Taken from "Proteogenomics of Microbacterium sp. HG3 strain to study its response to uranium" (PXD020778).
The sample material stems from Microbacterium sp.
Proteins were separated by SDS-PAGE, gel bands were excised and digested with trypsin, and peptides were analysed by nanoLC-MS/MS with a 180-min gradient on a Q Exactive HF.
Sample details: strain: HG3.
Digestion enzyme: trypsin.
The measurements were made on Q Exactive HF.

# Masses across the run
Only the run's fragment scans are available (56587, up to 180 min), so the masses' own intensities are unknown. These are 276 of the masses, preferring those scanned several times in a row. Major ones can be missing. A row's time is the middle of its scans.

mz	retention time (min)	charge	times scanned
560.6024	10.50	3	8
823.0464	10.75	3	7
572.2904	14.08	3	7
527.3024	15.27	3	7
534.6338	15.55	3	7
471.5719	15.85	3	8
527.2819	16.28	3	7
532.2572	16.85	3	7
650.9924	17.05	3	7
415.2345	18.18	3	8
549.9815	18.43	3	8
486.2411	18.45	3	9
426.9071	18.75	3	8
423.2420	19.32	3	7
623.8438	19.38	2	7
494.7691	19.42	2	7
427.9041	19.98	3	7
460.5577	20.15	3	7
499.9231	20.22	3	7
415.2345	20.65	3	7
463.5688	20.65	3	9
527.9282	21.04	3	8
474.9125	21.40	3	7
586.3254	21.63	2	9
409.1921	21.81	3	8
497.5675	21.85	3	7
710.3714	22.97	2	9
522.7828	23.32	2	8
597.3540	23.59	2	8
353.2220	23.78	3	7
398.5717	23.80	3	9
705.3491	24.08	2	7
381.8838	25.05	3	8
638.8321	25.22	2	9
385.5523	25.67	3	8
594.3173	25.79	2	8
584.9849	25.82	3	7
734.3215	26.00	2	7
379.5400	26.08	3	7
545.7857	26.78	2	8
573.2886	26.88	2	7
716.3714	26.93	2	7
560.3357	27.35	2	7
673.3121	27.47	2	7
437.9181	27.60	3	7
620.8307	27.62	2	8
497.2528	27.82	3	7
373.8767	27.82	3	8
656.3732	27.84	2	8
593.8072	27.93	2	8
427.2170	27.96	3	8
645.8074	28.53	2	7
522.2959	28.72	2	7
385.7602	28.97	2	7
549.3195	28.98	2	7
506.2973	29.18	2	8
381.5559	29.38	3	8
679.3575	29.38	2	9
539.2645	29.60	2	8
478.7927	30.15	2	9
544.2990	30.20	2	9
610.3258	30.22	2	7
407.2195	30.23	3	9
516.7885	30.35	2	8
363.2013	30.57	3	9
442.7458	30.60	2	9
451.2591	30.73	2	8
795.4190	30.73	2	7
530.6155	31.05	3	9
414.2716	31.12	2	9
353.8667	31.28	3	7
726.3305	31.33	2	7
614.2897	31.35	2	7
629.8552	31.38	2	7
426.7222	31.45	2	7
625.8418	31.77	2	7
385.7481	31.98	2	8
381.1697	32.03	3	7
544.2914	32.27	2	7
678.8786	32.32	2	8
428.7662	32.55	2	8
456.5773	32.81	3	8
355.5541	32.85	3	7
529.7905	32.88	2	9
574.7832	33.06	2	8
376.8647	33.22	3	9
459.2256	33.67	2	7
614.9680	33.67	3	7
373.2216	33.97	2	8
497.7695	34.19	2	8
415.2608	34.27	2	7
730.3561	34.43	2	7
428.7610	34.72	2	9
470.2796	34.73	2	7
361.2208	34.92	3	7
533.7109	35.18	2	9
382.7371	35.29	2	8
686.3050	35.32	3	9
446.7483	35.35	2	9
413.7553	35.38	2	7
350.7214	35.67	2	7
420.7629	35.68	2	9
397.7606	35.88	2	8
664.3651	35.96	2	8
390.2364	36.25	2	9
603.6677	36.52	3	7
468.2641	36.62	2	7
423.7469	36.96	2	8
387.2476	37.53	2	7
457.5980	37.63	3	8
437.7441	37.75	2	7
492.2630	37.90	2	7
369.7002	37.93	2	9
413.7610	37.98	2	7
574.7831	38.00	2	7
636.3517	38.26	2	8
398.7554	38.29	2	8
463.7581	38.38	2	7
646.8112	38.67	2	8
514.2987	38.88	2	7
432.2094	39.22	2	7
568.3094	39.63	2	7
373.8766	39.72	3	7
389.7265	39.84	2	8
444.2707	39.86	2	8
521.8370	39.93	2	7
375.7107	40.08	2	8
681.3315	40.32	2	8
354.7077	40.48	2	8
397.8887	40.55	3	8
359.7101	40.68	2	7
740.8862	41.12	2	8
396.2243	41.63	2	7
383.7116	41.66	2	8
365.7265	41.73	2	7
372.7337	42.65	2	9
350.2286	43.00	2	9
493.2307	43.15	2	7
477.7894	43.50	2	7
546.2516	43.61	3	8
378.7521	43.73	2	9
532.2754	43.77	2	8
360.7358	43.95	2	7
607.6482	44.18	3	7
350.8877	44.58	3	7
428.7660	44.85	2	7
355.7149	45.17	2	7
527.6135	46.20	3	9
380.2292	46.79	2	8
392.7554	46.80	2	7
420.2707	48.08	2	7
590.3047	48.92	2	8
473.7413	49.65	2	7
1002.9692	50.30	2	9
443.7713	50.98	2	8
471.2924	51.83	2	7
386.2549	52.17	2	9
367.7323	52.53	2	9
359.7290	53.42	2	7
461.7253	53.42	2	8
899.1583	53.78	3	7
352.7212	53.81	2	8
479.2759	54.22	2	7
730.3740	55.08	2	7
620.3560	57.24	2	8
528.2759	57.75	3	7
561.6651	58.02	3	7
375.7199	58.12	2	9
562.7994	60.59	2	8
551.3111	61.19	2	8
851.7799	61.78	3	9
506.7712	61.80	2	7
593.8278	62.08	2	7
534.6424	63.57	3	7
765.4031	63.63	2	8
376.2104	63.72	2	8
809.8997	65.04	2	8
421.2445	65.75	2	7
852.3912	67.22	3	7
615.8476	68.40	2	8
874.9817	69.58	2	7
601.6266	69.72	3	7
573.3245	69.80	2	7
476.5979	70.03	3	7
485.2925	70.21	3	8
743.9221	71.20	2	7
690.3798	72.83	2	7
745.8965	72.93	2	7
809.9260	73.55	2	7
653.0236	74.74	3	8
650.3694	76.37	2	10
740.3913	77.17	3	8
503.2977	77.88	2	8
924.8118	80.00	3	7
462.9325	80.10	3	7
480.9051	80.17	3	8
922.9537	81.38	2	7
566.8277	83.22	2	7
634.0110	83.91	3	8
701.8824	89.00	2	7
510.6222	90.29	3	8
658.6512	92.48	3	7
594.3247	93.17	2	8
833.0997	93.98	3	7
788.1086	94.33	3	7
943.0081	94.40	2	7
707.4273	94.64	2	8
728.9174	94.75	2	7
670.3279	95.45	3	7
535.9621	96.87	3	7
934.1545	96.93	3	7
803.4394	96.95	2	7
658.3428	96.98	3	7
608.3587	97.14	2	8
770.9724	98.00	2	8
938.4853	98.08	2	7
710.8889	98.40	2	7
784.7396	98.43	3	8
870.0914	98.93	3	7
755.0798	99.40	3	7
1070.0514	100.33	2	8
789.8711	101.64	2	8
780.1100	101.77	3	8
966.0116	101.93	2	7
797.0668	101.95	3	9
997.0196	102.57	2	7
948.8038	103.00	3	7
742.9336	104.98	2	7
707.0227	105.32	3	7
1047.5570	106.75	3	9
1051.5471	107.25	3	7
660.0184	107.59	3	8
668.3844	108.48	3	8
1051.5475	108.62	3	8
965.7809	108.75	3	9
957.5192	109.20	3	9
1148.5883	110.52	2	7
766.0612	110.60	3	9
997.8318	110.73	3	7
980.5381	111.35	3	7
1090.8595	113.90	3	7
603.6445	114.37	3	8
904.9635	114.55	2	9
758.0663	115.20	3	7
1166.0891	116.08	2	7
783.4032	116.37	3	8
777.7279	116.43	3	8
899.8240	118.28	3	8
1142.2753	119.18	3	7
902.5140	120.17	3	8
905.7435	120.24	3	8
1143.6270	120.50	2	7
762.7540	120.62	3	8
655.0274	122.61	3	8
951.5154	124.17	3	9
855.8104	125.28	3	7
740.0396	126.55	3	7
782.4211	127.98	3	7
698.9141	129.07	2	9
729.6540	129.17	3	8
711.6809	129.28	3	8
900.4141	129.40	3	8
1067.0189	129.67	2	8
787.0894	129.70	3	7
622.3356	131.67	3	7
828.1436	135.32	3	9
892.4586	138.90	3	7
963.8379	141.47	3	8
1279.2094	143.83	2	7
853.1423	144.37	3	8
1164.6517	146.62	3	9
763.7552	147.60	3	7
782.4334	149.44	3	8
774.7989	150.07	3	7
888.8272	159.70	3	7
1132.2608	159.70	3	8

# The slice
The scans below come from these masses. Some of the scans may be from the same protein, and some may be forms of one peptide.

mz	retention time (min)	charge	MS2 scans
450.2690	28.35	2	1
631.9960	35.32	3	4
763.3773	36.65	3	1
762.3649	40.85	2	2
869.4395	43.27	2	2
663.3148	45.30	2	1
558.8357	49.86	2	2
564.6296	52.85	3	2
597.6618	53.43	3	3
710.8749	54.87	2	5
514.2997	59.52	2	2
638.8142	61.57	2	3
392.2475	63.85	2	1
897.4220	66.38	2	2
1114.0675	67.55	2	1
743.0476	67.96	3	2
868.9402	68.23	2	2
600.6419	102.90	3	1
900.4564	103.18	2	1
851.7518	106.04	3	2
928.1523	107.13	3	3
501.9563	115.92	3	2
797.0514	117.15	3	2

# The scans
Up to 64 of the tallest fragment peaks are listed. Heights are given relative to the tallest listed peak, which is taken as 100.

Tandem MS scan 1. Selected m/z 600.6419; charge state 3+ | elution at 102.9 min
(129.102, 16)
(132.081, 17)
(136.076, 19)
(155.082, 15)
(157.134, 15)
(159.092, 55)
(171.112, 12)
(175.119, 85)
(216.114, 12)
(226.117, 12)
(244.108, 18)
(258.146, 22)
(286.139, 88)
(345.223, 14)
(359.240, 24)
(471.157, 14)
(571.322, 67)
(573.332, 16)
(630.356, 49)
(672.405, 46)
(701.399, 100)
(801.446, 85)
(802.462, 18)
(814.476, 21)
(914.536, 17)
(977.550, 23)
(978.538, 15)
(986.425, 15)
Peak assignments: 701.399 is y7, 175.119 is y1, 159.092 is immonium W, 630.356 is y6, 359.240 is y3, 814.476 is y8, 244.108 is b2, 573.332 is y5, 986.425 is b8, 216.114 is a2
First choice: GWWEEGQLIAGVDAIR
Confidence in the match: 90%
Further peaks fit a co-eluting peptide: DGLLEALELAR, charge 2, m/z 600.34; its peaks: 286.139 is b3, 672.405 is y6, 801.446 is y7, 914.536 is y8

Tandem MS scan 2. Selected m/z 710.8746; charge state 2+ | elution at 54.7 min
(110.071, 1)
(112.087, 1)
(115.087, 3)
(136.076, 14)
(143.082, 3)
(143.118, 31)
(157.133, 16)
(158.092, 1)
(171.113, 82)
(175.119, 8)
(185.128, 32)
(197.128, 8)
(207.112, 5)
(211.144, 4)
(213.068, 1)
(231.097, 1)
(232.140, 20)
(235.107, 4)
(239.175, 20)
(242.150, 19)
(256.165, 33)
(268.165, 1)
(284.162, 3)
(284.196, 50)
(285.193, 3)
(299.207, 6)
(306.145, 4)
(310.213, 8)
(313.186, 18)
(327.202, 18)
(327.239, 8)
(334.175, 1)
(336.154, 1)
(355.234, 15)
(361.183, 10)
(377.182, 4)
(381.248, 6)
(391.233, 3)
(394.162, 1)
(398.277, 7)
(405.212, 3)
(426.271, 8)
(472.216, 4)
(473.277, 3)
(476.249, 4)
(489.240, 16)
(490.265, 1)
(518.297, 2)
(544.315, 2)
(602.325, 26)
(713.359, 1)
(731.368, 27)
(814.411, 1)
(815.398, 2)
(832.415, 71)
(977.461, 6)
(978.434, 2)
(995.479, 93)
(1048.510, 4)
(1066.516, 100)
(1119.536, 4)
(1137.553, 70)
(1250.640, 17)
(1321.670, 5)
Peak assignments: 1066.516 is y9, 995.479 is y8, 171.113 is b2, 832.415 is y7, 1137.553 is y10, 284.196 is b3, 256.165 is int(ALA), 185.128 is int(AL), 143.118 is a2, 731.368 is y6, 602.325 is y5, 232.140 is y2, 242.150 is int(IQ), 327.202 is int(ALAA), 1250.640 is y11, 489.240 is y4, 157.133 is int(AL-CO), 355.234 is b4, 136.076 is immonium Y, 361.183 is y3, 327.239 is a4, 175.119 is y1, 426.271 is b5, 398.277 is a5, 977.461 is y8-H2O, 207.112 is int(AY-CO), 1321.670 is y12, 1048.510 is y9-H2O, 235.107 is int(AY), 472.216 is y4-NH3, 306.145 is int(AAY), 1119.536 is y10-H2O, 143.082 is int(AA), 115.087 is int(AA-CO), 158.092 is y1-NH3, 814.411 is y7-H2O, 231.097 is int(TE), 112.087 is immonium R-NH3, 394.162 is int(YTE), 713.359 is y6-H2O, 336.154 is int(AYT)
First choice: VALAAYTEIQEGR
Confidence in the match: 99%

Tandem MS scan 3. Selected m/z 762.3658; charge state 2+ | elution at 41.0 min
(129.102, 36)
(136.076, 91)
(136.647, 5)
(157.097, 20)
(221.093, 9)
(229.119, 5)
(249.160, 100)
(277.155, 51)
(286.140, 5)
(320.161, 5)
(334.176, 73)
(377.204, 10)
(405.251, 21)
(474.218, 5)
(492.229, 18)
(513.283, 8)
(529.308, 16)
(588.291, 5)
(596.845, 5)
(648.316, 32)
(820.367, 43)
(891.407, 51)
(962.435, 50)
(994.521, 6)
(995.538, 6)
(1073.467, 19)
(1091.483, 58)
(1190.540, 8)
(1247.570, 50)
Peak assignments: 249.160 is a2, 136.076 is immonium Y, 334.176 is b3, 1091.483 is y11, 891.407 is y9, 277.155 is b2, 962.435 is y10, 1247.570 is y13, 820.367 is y8, 129.102 is y1-H2O, 648.316 is y6, 157.097 is int(GV), 1073.467 is y11-H2O, 492.229 is y4, 377.204 is y3, 221.093 is int(YG), 1190.540 is y12, 286.140 is int(GVE), 474.218 is y4-H2O, 320.161 is int(YGV), 229.119 is int(VE)
First choice: LYGVEAAGDGVDTEK
Confidence in the match: 99%

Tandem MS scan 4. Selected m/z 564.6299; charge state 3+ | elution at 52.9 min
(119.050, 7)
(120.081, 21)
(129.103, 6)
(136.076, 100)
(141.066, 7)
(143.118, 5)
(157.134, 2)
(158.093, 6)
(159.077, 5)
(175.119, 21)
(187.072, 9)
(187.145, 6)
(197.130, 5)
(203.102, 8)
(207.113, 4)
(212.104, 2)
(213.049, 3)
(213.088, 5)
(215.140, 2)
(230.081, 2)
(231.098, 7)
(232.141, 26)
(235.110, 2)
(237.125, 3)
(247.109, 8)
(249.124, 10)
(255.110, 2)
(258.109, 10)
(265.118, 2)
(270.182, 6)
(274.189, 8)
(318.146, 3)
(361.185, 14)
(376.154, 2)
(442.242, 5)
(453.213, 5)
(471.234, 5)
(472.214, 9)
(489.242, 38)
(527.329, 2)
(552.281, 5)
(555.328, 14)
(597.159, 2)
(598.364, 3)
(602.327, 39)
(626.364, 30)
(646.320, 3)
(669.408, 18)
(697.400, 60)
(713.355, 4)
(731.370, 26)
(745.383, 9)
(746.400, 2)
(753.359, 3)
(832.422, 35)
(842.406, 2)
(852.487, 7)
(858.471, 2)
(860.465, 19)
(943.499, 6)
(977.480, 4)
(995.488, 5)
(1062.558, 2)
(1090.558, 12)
Relative to scan 2, the neutral mass is about 271.13 Da heavier. Shared peaks include scan 2's y1, y2, y3, y4, y5, y6, y7 and y8. Moved by the same mass: that scan's b2 to 442.242 (b4 here), b3 to 555.328 (b5 here), b4 to 626.364 (b6 here), b5 to 697.400 (b7 here).
Peak assignments: 136.076 is immonium Y, 697.400 is b7, 602.327 is y5, 489.242 is y4, 832.422 is y7, 626.364 is b6, 731.370 is y6, 232.141 is y2, 175.119 is y1, 860.465 is b8, 669.408 is a7, 361.185 is y3, 555.328 is b5, 1090.558 is b10, 258.109 is int(QE), 472.214 is y4-NH3, 187.072 is int(EG), 247.109 is int(YT-H2O), 203.102 is int(TE-CO), 231.098 is int(TE), 158.093 is y1-NH3, 943.499 is b9-H2O, 159.077 is int(EG-CO), 442.242 is b4, 471.234 is y4-H2O, 995.488 is y8, 213.088 is int(TE-H2O), 207.113 is int(AY-CO), 713.355 is y6-H2O, 977.480 is y8-H2O, 598.364 is a6, 237.125 is int(YT-CO), 1062.558 is a10, 265.118 is int(YT), 527.329 is a5, 255.110 is b2-NH3, 235.110 is int(AY)
First choice: DRVALAAYTEIQEGR
Confidence in the match: 99%

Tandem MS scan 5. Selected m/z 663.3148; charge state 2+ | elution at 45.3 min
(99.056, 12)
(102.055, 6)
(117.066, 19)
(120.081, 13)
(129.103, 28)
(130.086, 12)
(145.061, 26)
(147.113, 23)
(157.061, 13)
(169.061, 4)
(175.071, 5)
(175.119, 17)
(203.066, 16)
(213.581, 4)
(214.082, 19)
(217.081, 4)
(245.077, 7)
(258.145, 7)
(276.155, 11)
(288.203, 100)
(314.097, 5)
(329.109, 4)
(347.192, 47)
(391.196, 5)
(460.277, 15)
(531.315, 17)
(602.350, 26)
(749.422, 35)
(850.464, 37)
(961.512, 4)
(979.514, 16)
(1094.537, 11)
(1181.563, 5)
Peak assignments: 347.192 is y3, 850.464 is y8, 749.422 is y7, 129.103 is y1-H2O, 145.061 is b2, 602.350 is y6, 147.113 is y1, 117.066 is a2, 214.082 is b3-H2O, 531.315 is y5, 203.066 is int(SD), 979.514 is y9, 460.277 is y4, 157.061 is int(SS-H2O), 120.081 is immonium F, 130.086 is y1-NH3, 276.155 is y2, 1094.537 is y10, 245.077 is int(DE), 258.145 is y2-H2O, 102.055 is immonium E, 391.196 is int(TFAA), 1181.563 is y11, 175.071 is int(SS), 217.081 is int(DE-CO), 329.109 is b4-H2O
First choice: GSSDETFAAIAEK
Confidence in the match: 99%

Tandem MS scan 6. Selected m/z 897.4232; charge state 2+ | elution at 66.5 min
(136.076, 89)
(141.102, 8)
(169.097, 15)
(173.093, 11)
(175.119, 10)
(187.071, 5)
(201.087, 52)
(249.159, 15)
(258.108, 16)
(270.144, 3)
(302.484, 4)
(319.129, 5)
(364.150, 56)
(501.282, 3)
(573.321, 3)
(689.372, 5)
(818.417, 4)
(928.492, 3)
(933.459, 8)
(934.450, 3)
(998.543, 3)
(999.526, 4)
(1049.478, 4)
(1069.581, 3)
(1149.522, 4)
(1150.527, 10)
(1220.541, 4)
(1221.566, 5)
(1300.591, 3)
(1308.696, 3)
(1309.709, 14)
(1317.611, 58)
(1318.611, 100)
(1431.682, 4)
Peak assignments: 136.076 is immonium Y, 1317.611 is y12, 364.150 is b3, 201.087 is b2, 169.097 is int(PA), 173.093 is a2, 175.119 is y1, 933.459 is y8, 141.102 is int(PA-CO), 689.372 is y6, 1149.522 is y10, 818.417 is y7, 1220.541 is y11, 1300.591 is y12-NH3, 270.144 is int(PAT)
First choice: AEYIPATDDEAMQALR
Confidence in the match: 99%
Further peaks fit a co-eluting peptide: DAALNPAAAAAAAAAAPASAR, charge 2, m/z 896.97; its peaks: 187.071 is b2, 258.108 is b3, 501.282 is y5, 998.543 is y12, 1069.581 is y13, 1308.696 is y16

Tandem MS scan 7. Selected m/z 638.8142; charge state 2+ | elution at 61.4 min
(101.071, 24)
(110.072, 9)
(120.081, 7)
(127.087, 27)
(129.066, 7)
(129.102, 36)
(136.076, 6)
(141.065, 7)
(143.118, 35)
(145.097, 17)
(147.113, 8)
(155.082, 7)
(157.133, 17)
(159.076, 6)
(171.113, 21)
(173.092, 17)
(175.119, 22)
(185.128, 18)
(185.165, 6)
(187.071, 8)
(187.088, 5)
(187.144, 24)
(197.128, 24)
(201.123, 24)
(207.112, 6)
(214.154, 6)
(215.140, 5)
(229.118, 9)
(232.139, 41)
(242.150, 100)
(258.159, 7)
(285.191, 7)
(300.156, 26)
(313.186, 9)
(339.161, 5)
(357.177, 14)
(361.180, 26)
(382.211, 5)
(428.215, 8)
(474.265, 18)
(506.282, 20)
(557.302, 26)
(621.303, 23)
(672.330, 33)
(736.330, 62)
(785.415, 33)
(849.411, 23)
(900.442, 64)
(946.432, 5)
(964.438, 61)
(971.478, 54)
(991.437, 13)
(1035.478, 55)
Peak assignments: 242.150 is b3, 900.442 is y8-CH4SO, 736.330 is y6, 964.438 is y8, 1035.478 is y9, 971.478 is y9-CH4SO, 232.139 is y2, 143.118 is int(GL-CO), 785.415 is y7-CH4SO, 672.330 is y6-CH4SO, 300.156 is int(LAD), 557.302 is y5-CH4SO, 361.180 is y3, 101.071 is a2, 201.123 is int(DL-CO), 621.303 is y5, 849.411 is y7, 175.119 is y1, 171.113 is int(GL), 185.128 is int(LA), 474.265 is y4, 157.133 is int(LA-CO), 357.177 is int(GLAD), 313.186 is b4, 229.118 is int(DL), 187.071 is int(AD), 428.215 is b5, 129.066 is b2, 285.191 is a4, 159.076 is int(AD-CO), 214.154 is a3, 946.432 is y8-H2O
First choice: AGLADLDM[Oxidation]IEGR
Confidence in the match: 99%

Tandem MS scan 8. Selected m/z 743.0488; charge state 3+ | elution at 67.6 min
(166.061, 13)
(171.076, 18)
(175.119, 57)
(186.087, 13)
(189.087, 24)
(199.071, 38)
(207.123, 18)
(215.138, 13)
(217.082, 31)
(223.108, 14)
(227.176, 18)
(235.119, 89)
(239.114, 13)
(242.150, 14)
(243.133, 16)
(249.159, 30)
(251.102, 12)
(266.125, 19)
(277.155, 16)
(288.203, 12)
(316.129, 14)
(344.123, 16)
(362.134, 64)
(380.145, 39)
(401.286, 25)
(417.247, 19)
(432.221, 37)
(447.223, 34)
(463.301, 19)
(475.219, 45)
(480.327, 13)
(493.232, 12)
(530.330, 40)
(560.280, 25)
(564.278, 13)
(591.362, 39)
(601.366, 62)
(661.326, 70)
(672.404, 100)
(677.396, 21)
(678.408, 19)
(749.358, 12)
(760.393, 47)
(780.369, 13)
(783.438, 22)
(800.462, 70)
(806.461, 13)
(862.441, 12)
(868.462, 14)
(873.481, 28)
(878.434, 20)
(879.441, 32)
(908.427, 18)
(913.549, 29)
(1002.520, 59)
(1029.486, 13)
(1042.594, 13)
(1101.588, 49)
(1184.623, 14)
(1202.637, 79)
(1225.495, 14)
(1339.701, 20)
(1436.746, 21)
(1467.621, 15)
Peak assignments: 235.119 is int(PH), 1202.637 is y11, 661.326 is y6, 362.134 is b3-H2O, 1002.520 is y9, 175.119 is y1, 1101.588 is y10, 760.393 is y7, 475.219 is b4-H2O, 380.145 is b3, 199.071 is b2-H2O, 432.221 is y4, 217.082 is b2, 249.159 is int(YL-CO), 873.481 is y8, 560.280 is y5, 189.087 is a2, 1436.746 is y13, 1339.701 is y12, 227.176 is int(LL), 207.123 is int(PH-CO), 277.155 is int(YL), 243.133 is int(EI), 223.108 is int(SY-CO), 1184.623 is y11-H2O, 239.114 is int(HT), 186.087 is int(AN), 564.278 is int(PHTVE), 215.138 is int(EI-CO), 493.232 is b4, 251.102 is int(SY)
First choice: ESYLLANPHTVEIVTQGAER
Confidence in the match: 99%

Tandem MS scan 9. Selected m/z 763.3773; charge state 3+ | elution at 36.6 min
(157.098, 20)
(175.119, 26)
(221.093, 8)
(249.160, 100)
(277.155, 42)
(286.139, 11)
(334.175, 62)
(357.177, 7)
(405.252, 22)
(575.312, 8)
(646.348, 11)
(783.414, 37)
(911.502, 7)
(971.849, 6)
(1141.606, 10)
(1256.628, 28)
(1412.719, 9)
Relative to scan 3, this peptide measures about 764.39 Da heavier. Shared peaks include that scan's b2 and b3. Moved by the same mass: scan 3's y3 to 1141.606 (y10 here), y4 to 1256.628 (y11 here), y6 to 1412.719 (y13 here).
Peak assignments: 249.160 is a2, 334.175 is b3, 277.155 is b2, 783.414 is y7, 1256.628 is y11, 175.119 is y1, 157.098 is int(GV), 646.348 is y6, 286.139 is int(GVE), 1141.606 is y10, 1412.719 is y13, 221.093 is int(YG), 575.312 is y5, 357.177 is int(GVEA), 911.502 is y8
First choice: LYGVEAAGDGVDTEKHAASIER
Confidence in the match: 90%

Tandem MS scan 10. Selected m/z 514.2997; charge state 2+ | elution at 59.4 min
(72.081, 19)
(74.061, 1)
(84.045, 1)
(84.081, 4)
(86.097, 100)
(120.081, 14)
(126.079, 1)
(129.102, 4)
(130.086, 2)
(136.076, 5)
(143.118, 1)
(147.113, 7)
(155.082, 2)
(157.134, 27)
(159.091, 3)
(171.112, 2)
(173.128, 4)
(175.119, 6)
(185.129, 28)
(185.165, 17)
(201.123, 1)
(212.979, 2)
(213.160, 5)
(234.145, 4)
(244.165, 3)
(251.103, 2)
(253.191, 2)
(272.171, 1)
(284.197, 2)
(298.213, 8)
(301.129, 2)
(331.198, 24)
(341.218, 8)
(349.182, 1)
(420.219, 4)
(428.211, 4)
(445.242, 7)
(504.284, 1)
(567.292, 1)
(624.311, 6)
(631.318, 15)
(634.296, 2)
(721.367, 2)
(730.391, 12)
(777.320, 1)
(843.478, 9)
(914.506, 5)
Peak assignments: 86.097 is immonium L/I, 185.129 is b2, 157.134 is a2, 331.198 is y3, 72.081 is immonium V, 185.165 is int(IV-CO), 631.318 is y5, 730.391 is y6, 843.478 is y7, 298.213 is b3, 445.242 is y4, 147.113 is y1, 213.160 is int(IV), 914.506 is y8, 84.081 is immonium K-NH3, 129.102 is y1-H2O, 234.145 is y2, 428.211 is y4-NH3, 159.091 is immonium W, 284.197 is int(AIV), 301.129 is int(WN), 130.086 is y1-NH3
First choice: LAIVWNPSK
Confidence in the match: 99%

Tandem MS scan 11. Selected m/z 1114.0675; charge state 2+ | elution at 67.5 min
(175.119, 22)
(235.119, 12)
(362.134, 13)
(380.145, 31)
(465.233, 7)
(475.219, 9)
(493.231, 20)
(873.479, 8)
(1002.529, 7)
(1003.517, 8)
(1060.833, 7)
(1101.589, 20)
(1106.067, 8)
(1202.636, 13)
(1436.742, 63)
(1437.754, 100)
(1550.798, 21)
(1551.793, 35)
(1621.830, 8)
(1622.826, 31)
Same neutral mass as scan 8, in a different charge state and at about the same time. Shared peaks include that scan's b3, b4, y1, y8, y9, y10, y11 and y13.
Peak assignments: 1437.754 is y13 13C, 1436.742 is y13, 1551.793 is y14 13C, 380.145 is b3, 175.119 is y1, 1550.798 is y14, 493.231 is b4, 1101.589 is y10, 362.134 is b3-H2O, 1202.636 is y11, 235.119 is int(PH), 475.219 is b4-H2O, 873.479 is y8, 1621.830 is y15, 465.233 is a4, 1002.529 is y9
First choice: ESYLLANPHTVEIVTQGAER
Confidence in the match: 99%

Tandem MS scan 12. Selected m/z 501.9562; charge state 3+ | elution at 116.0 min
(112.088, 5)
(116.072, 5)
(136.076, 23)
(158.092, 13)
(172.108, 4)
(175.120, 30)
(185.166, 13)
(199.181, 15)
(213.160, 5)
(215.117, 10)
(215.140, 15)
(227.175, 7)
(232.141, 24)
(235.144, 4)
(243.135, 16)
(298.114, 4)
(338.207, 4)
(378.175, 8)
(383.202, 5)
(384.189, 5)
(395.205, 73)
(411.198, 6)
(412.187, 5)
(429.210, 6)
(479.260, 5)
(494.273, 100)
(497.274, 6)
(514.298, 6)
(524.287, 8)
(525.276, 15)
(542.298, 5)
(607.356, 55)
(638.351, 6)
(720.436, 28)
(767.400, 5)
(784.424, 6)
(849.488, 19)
Peak assignments: 494.273 is y4, 395.205 is y3, 607.356 is y5, 175.120 is y1, 720.436 is y6, 232.141 is y2, 136.076 is immonium Y, 849.488 is y7, 243.135 is int(IE), 199.181 is int(LI-CO), 215.140 is int(IE-CO), 525.276 is b6-NH3, 185.166 is int(LV-CO), 158.092 is y1-NH3, 215.117 is y2-NH3, 524.287 is b6-H2O, 378.175 is y3-NH3, 227.175 is int(LI), 514.298 is a6, 784.424 is b8, 411.198 is b5-H2O, 638.351 is b7-NH3, 429.210 is b5, 112.088 is immonium R-NH3, 767.400 is b8-NH3, 412.187 is b5-NH3, 213.160 is int(LV), 542.298 is b6
First choice: LGGNSLIELLVYGR
Confidence in the match: 99%

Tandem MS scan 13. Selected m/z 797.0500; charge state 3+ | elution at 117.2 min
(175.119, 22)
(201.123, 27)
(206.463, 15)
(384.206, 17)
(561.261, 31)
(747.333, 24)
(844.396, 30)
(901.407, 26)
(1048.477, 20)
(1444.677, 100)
Peak assignments: 1444.677 is y13, 561.261 is y5, 844.396 is y7, 201.123 is a2, 901.407 is y8, 747.333 is y6, 175.119 is y1, 1048.477 is y9
First choice: LDWFFVHPAEVFGPWAEGER
Confidence in the match: 90%

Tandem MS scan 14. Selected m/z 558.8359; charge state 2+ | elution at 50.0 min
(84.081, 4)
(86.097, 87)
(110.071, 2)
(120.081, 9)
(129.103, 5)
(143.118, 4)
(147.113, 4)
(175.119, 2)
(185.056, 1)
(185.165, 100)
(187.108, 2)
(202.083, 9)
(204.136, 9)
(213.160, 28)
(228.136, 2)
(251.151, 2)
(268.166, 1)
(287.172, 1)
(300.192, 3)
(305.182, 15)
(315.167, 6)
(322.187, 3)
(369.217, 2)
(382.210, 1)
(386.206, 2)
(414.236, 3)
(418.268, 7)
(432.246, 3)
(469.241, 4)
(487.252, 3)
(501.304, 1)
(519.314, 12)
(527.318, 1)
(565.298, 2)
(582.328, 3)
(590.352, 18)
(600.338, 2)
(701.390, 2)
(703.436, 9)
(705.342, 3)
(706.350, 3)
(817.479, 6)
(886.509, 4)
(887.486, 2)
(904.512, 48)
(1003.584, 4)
Peak assignments: 185.165 is a2, 86.097 is immonium L/I, 904.512 is y9, 213.160 is b2, 590.352 is y6, 305.182 is y3, 519.314 is y5, 202.083 is int(SN), 703.436 is y7, 204.136 is y2, 418.268 is y4, 817.479 is y8, 315.167 is int(SNL), 129.103 is y1-H2O, 84.081 is immonium K-NH3, 1003.584 is y10, 886.509 is y9-H2O, 147.113 is y1, 414.236 is b4, 300.192 is b3, 386.206 is int(SNLA), 187.108 is y2-NH3, 887.486 is y9-NH3, 228.136 is int(NL), 527.318 is b5, 501.304 is y5-H2O, 287.172 is y3-H2O
First choice: LVSNLATLTGK
Confidence in the match: 99%

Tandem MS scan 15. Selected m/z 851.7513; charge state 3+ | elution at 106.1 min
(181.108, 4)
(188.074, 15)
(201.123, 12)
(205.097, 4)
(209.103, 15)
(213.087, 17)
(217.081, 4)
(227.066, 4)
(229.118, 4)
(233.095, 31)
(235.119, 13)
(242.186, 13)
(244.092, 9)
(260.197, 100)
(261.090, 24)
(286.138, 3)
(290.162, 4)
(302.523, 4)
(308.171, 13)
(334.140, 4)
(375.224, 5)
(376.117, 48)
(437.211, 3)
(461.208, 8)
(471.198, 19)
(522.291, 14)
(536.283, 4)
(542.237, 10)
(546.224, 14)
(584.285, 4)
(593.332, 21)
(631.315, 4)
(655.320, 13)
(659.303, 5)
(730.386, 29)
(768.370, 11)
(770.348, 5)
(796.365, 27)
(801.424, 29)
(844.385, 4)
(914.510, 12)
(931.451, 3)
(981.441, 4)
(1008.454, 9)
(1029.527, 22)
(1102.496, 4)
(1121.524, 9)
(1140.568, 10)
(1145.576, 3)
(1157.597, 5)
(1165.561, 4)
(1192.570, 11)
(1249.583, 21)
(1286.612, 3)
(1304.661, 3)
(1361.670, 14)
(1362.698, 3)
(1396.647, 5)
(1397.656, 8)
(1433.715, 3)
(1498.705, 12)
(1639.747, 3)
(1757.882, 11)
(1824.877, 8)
Peak assignments: 260.197 is y2, 376.117 is b3, 233.095 is a2, 801.424 is y7, 730.386 is y6, 796.365 is b7, 261.090 is b2, 1029.527 is y9, 1249.583 is b12, 593.332 is y5, 471.198 is b4-H2O, 213.087 is int(PD), 209.103 is int(AH), 522.291 is y4, 1361.670 is y12, 546.224 is b5, 242.186 is y2-H2O, 308.171 is int(GIH), 235.119 is int(HP), 914.510 is y8, 201.123 is int(DI-CO), 1192.570 is b11, 1757.882 is y16, 768.370 is a7, 1140.568 is y10-NH3, 244.092 is int(QD), 1121.524 is b10, 1008.454 is b9, 1397.656 is b13 13C, 375.224 is y3, 1396.647 is b13, 1157.597 is y10, 659.303 is b6, 631.315 is a6, 334.140 is int(AFD), 181.108 is int(AH-CO), 229.118 is int(DI), 205.097 is int(GF), 286.138 is int(DIG), 437.211 is int(DLAH), 1639.747 is b15, 1304.661 is y11
First choice: MEDIGIHPDIAGFQDLAHAFDLK
Confidence in the match: 99%

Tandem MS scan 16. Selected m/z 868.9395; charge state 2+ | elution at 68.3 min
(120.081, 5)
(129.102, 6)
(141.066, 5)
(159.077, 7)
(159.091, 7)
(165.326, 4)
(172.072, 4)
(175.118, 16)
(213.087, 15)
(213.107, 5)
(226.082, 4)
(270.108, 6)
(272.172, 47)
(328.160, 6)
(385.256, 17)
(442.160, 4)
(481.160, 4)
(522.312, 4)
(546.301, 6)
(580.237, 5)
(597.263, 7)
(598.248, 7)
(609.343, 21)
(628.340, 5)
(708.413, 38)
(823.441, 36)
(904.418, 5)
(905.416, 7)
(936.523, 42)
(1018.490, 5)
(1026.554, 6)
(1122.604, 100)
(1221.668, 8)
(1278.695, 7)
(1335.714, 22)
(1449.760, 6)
Peak assignments: 1122.604 is y9, 272.172 is y2, 936.523 is y8, 708.413 is y6, 823.441 is y7, 1335.714 is y12, 609.343 is y5, 385.256 is y3, 175.118 is y1, 1221.668 is y10, 159.091 is immonium W, 1278.695 is y11, 159.077 is b2, 597.263 is b7-H2O, 598.248 is b7-NH3, 1449.760 is y13, 270.108 is b3-H2O, 328.160 is int(NGGV), 141.066 is b2-H2O, 442.160 is b5-NH3, 522.312 is y4, 172.072 is int(NG)
First choice: GTENGGVWLDVSHLPR
Confidence in the match: 99%

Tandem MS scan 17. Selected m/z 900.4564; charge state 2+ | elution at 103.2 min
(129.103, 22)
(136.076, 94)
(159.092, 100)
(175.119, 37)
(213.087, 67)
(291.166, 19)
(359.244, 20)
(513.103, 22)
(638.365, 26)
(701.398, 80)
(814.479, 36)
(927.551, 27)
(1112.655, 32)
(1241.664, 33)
The same neutral mass as scan 1, in a different charge state and at about the same time. Shared peaks include that scan's y1, y3, y7 and y8.
Peak assignments: 159.092 is immonium W, 701.398 is y7, 175.119 is y1, 814.479 is y8, 1241.664 is y12, 1112.655 is y11, 927.551 is y9, 359.244 is y3
First choice: GWWEEGQLIAGVDAIR
Confidence in the match: 90%

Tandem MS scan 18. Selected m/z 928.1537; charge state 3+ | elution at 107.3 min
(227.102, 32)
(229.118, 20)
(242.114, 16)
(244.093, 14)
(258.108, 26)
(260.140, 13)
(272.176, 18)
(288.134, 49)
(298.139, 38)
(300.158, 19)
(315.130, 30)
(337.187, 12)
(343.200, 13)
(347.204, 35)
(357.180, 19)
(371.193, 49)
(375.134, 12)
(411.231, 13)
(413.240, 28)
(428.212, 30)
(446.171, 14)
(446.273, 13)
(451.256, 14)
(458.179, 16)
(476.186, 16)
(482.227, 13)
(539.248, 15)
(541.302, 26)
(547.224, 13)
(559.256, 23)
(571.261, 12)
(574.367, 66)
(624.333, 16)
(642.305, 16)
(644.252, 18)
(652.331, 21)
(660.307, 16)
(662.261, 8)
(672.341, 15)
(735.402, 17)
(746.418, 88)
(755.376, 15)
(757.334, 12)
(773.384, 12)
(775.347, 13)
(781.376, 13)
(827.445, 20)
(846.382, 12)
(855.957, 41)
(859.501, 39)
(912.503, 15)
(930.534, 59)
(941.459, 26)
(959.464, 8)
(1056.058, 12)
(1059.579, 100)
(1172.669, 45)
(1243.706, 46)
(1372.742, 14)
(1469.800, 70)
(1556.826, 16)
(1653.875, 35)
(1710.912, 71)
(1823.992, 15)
Peak assignments: 1059.579 is y10, 746.418 is y7, 1710.912 is y17, 1469.800 is y14, 574.367 is y5, 930.534 is y9, 371.193 is int(EALG), 288.134 is int(TW), 1243.706 is y12, 1172.669 is y11, 855.957 is y17++, 859.501 is y8, 298.139 is int(PEA), 347.204 is y3, 1653.875 is y16, 227.102 is int(PE), 413.240 is b4, 541.302 is b6, 941.459 is b9-H2O, 229.118 is int(ID), 827.445 is y16++, 300.158 is int(IDA), 357.180 is int(IDAG), 735.402 is y14++, 1556.826 is y15, 242.114 is int(GPS), 755.376 is b8-H2O, 912.503 is y18++, 1823.992 is y18, 672.341 is b7, 1372.742 is y13, 244.093 is int(DAG), 482.227 is int(PSPEA), 446.273 is y4, 260.140 is int(TW-CO), 343.200 is int(DKV), 375.134 is int(DAGM), 1056.058 is y20++, 773.384 is b8, 959.464 is b9
First choice: AIIDAGMTWIGPSPEAIEALGDKVTAR
Confidence in the match: 99%

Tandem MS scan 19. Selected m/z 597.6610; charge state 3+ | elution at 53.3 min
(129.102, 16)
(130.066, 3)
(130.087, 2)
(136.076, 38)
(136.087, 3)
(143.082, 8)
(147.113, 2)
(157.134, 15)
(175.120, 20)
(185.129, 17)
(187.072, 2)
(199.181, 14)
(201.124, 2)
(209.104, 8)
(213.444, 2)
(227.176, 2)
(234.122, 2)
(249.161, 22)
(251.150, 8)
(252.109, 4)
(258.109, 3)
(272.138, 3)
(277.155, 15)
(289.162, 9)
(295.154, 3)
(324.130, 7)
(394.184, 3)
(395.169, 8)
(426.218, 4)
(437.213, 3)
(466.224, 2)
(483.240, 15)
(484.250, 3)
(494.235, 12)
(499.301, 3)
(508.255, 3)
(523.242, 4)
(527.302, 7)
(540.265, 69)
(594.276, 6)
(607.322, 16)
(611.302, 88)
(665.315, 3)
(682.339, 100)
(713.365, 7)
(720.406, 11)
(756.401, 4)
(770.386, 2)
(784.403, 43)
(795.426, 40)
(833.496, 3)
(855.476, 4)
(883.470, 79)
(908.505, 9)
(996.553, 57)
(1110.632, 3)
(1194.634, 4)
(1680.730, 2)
Peak assignments: 682.339 is y7, 611.302 is y6, 883.470 is b8, 540.265 is y5, 996.553 is b9, 784.403 is b7, 795.426 is y8, 136.076 is immonium Y, 249.161 is a2, 175.120 is y1, 185.129 is int(LA), 157.134 is int(LA-CO), 277.155 is b2, 483.240 is y4, 199.181 is int(LI-CO), 908.505 is y9, 289.162 is y2, 209.104 is int(HA), 251.150 is int(IH), 143.082 is int(AA), 395.169 is int(HADA), 324.130 is int(HAD), 713.365 is b6, 527.302 is b4, 594.276 is y6-NH3, 756.401 is a7, 855.476 is a8, 426.218 is y3, 252.109 is int(HN), 523.242 is y5-NH3, 665.315 is y7-NH3, 499.301 is a4, 437.213 is int(IHAD), 258.109 is int(ADA), 272.138 is y2-NH3, 227.176 is int(LI), 466.224 is y4-NH3, 187.072 is int(AD)
First choice: YLIHADAVILAAGGHNR
Confidence in the match: 99%

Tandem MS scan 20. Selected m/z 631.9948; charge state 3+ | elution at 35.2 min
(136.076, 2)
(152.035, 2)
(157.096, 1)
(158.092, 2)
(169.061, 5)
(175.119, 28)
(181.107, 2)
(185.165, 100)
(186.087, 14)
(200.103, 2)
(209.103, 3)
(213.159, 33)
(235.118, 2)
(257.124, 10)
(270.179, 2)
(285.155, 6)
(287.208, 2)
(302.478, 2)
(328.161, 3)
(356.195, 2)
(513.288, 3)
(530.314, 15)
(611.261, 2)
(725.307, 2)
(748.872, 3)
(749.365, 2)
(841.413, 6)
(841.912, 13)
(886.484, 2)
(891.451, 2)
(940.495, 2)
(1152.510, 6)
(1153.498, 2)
Peak assignments: 185.165 is a2, 213.159 is b2, 175.119 is y1, 530.314 is y4, 186.087 is int(GQ), 257.124 is int(GQA), 285.155 is int(VGQ), 841.413 is y16++, 209.103 is int(HA), 513.288 is y4-NH3, 328.161 is int(GQAA), 748.872 is y14++, 940.495 is y9-NH3, 886.484 is y8, 158.092 is y1-NH3, 270.179 is b3, 356.195 is int(VGQA), 200.103 is int(QA), 181.107 is int(HA-CO), 157.096 is int(VG)
First choice: IVGQAAMEHAAGLDAQRR
Confidence in the match: 90%

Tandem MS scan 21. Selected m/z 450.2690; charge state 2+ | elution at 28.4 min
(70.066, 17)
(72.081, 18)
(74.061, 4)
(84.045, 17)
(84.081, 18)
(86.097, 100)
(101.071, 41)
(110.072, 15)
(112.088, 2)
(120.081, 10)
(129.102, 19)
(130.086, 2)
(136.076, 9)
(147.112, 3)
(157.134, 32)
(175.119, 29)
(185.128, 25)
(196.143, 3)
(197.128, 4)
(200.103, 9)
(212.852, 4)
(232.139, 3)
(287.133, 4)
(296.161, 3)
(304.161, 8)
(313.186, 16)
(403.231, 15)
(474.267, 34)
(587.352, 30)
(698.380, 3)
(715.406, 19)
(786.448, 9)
Peak assignments: 86.097 is immonium L/I, 101.071 is immonium Q, 474.267 is y4, 157.134 is a2, 587.352 is y5, 175.119 is y1, 185.128 is b2, 715.406 is y6, 72.081 is immonium V, 84.045 is immonium E-H2O, 313.186 is b3, 403.231 is y3, 786.448 is y7, 200.103 is int(AQ), 304.161 is y2, 287.133 is y2-NH3, 698.380 is y6-NH3, 296.161 is b3-NH3, 112.088 is immonium R-NH3
First choice: LAQLAVER
Confidence in the match: 99%

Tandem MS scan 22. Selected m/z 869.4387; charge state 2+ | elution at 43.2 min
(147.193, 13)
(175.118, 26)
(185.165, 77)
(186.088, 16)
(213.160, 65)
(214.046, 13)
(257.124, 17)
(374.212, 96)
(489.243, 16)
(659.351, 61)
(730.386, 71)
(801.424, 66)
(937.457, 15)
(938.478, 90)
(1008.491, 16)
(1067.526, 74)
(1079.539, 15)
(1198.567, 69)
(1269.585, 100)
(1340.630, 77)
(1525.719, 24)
Compared with scan 20, this peptide measures about 156.10 Da lighter. The peaks in common include that scan's b2 and y1. Shifted by that mass: that scan's y4 to 374.212 (y3 here), y8 to 730.386 (y7 here).
Peak assignments: 1269.585 is y12, 374.212 is y3, 938.478 is y9, 185.165 is a2, 1340.630 is y13, 1067.526 is y10, 730.386 is y7, 1198.567 is y11, 801.424 is y8, 213.160 is b2, 659.351 is y6, 175.118 is y1, 1525.719 is y15, 257.124 is int(GQA), 1008.491 is b10, 186.088 is int(GQ), 489.243 is y4, 1079.539 is b11, 937.457 is b9
First choice: IVGQAAMEHAAGLDAQR
Confidence in the match: 99%

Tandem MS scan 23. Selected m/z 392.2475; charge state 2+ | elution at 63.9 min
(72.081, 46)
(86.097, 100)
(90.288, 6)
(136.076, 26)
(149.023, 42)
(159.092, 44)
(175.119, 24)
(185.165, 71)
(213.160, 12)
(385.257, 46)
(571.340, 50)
Peak assignments: no assignments
First choice: unassigned

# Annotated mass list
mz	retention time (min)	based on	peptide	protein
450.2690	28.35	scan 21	LAQLAVER	nadE
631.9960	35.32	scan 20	IVGQAAMEHAAGLDAQRR	FAD-binding protein (A0ACD4B7N3)
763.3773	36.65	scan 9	LYGVEAAGDGVDTEKHAASIER	trpB
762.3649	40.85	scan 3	LYGVEAAGDGVDTEK	trpB
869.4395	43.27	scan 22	IVGQAAMEHAAGLDAQR	FAD-binding protein (A0ACD4B7N3)
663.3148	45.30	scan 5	GSSDETFAAIAEK	-
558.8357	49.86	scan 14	LVSNLATLTGK	-
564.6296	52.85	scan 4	DRVALAAYTEIQEGR	FAD-binding protein (A0ACD4B7N3)
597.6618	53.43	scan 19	YLIHADAVILAAGGHNR	FAD-binding protein (A0ACD4B7N3)
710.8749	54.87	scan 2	VALAAYTEIQEGR	FAD-binding protein (A0ACD4B7N3)
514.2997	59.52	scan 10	LAIVWNPSK	-
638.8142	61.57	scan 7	AGLADLDM[Oxidation]IEGR	FAD-binding protein (A0ACD4B7N3)
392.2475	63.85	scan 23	unlabelled	-
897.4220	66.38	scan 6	AEYIPATDDEAMQALR	trpB
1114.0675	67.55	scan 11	ESYLLANPHTVEIVTQGAER	FAD-binding protein (A0ACD4B7N3)
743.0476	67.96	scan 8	ESYLLANPHTVEIVTQGAER	FAD-binding protein (A0ACD4B7N3)
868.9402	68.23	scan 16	GTENGGVWLDVSHLPR	FAD-binding protein (A0ACD4B7N3)
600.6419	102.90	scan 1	GWWEEGQLIAGVDAIR	pip
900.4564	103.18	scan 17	GWWEEGQLIAGVDAIR	pip
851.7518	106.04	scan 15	MEDIGIHPDIAGFQDLAHAFDLK	FAD-binding protein (A0ACD4B7N3)
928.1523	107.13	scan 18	AIIDAGMTWIGPSPEAIEALGDKVTAR	-
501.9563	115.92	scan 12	LGGNSLIELLVYGR	FAD-binding protein (A0ACD4B7N3)
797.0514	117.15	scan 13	LDWFFVHPAEVFGPWAEGER	-

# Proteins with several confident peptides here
- Scans 2, 4, 7, 8, 11, 12, 15, 16, 19, 20 and 22: 10 peptides of FAD-binding protein (NMQ05_03100, A0ACD4B7N3, Microbacterium maritypicum). These scans cover residues 78-97, 186-202, 287-317, 387-418 and 468-502 of its 576 residues.
- Scans 3, 6 and 9: 3 peptides of Tryptophan synthase beta chain (trpB, A0AAJ5VEG7, Microbacterium maritypicum). These scans cover residues 255-276 and 325-340 of its 422 residues.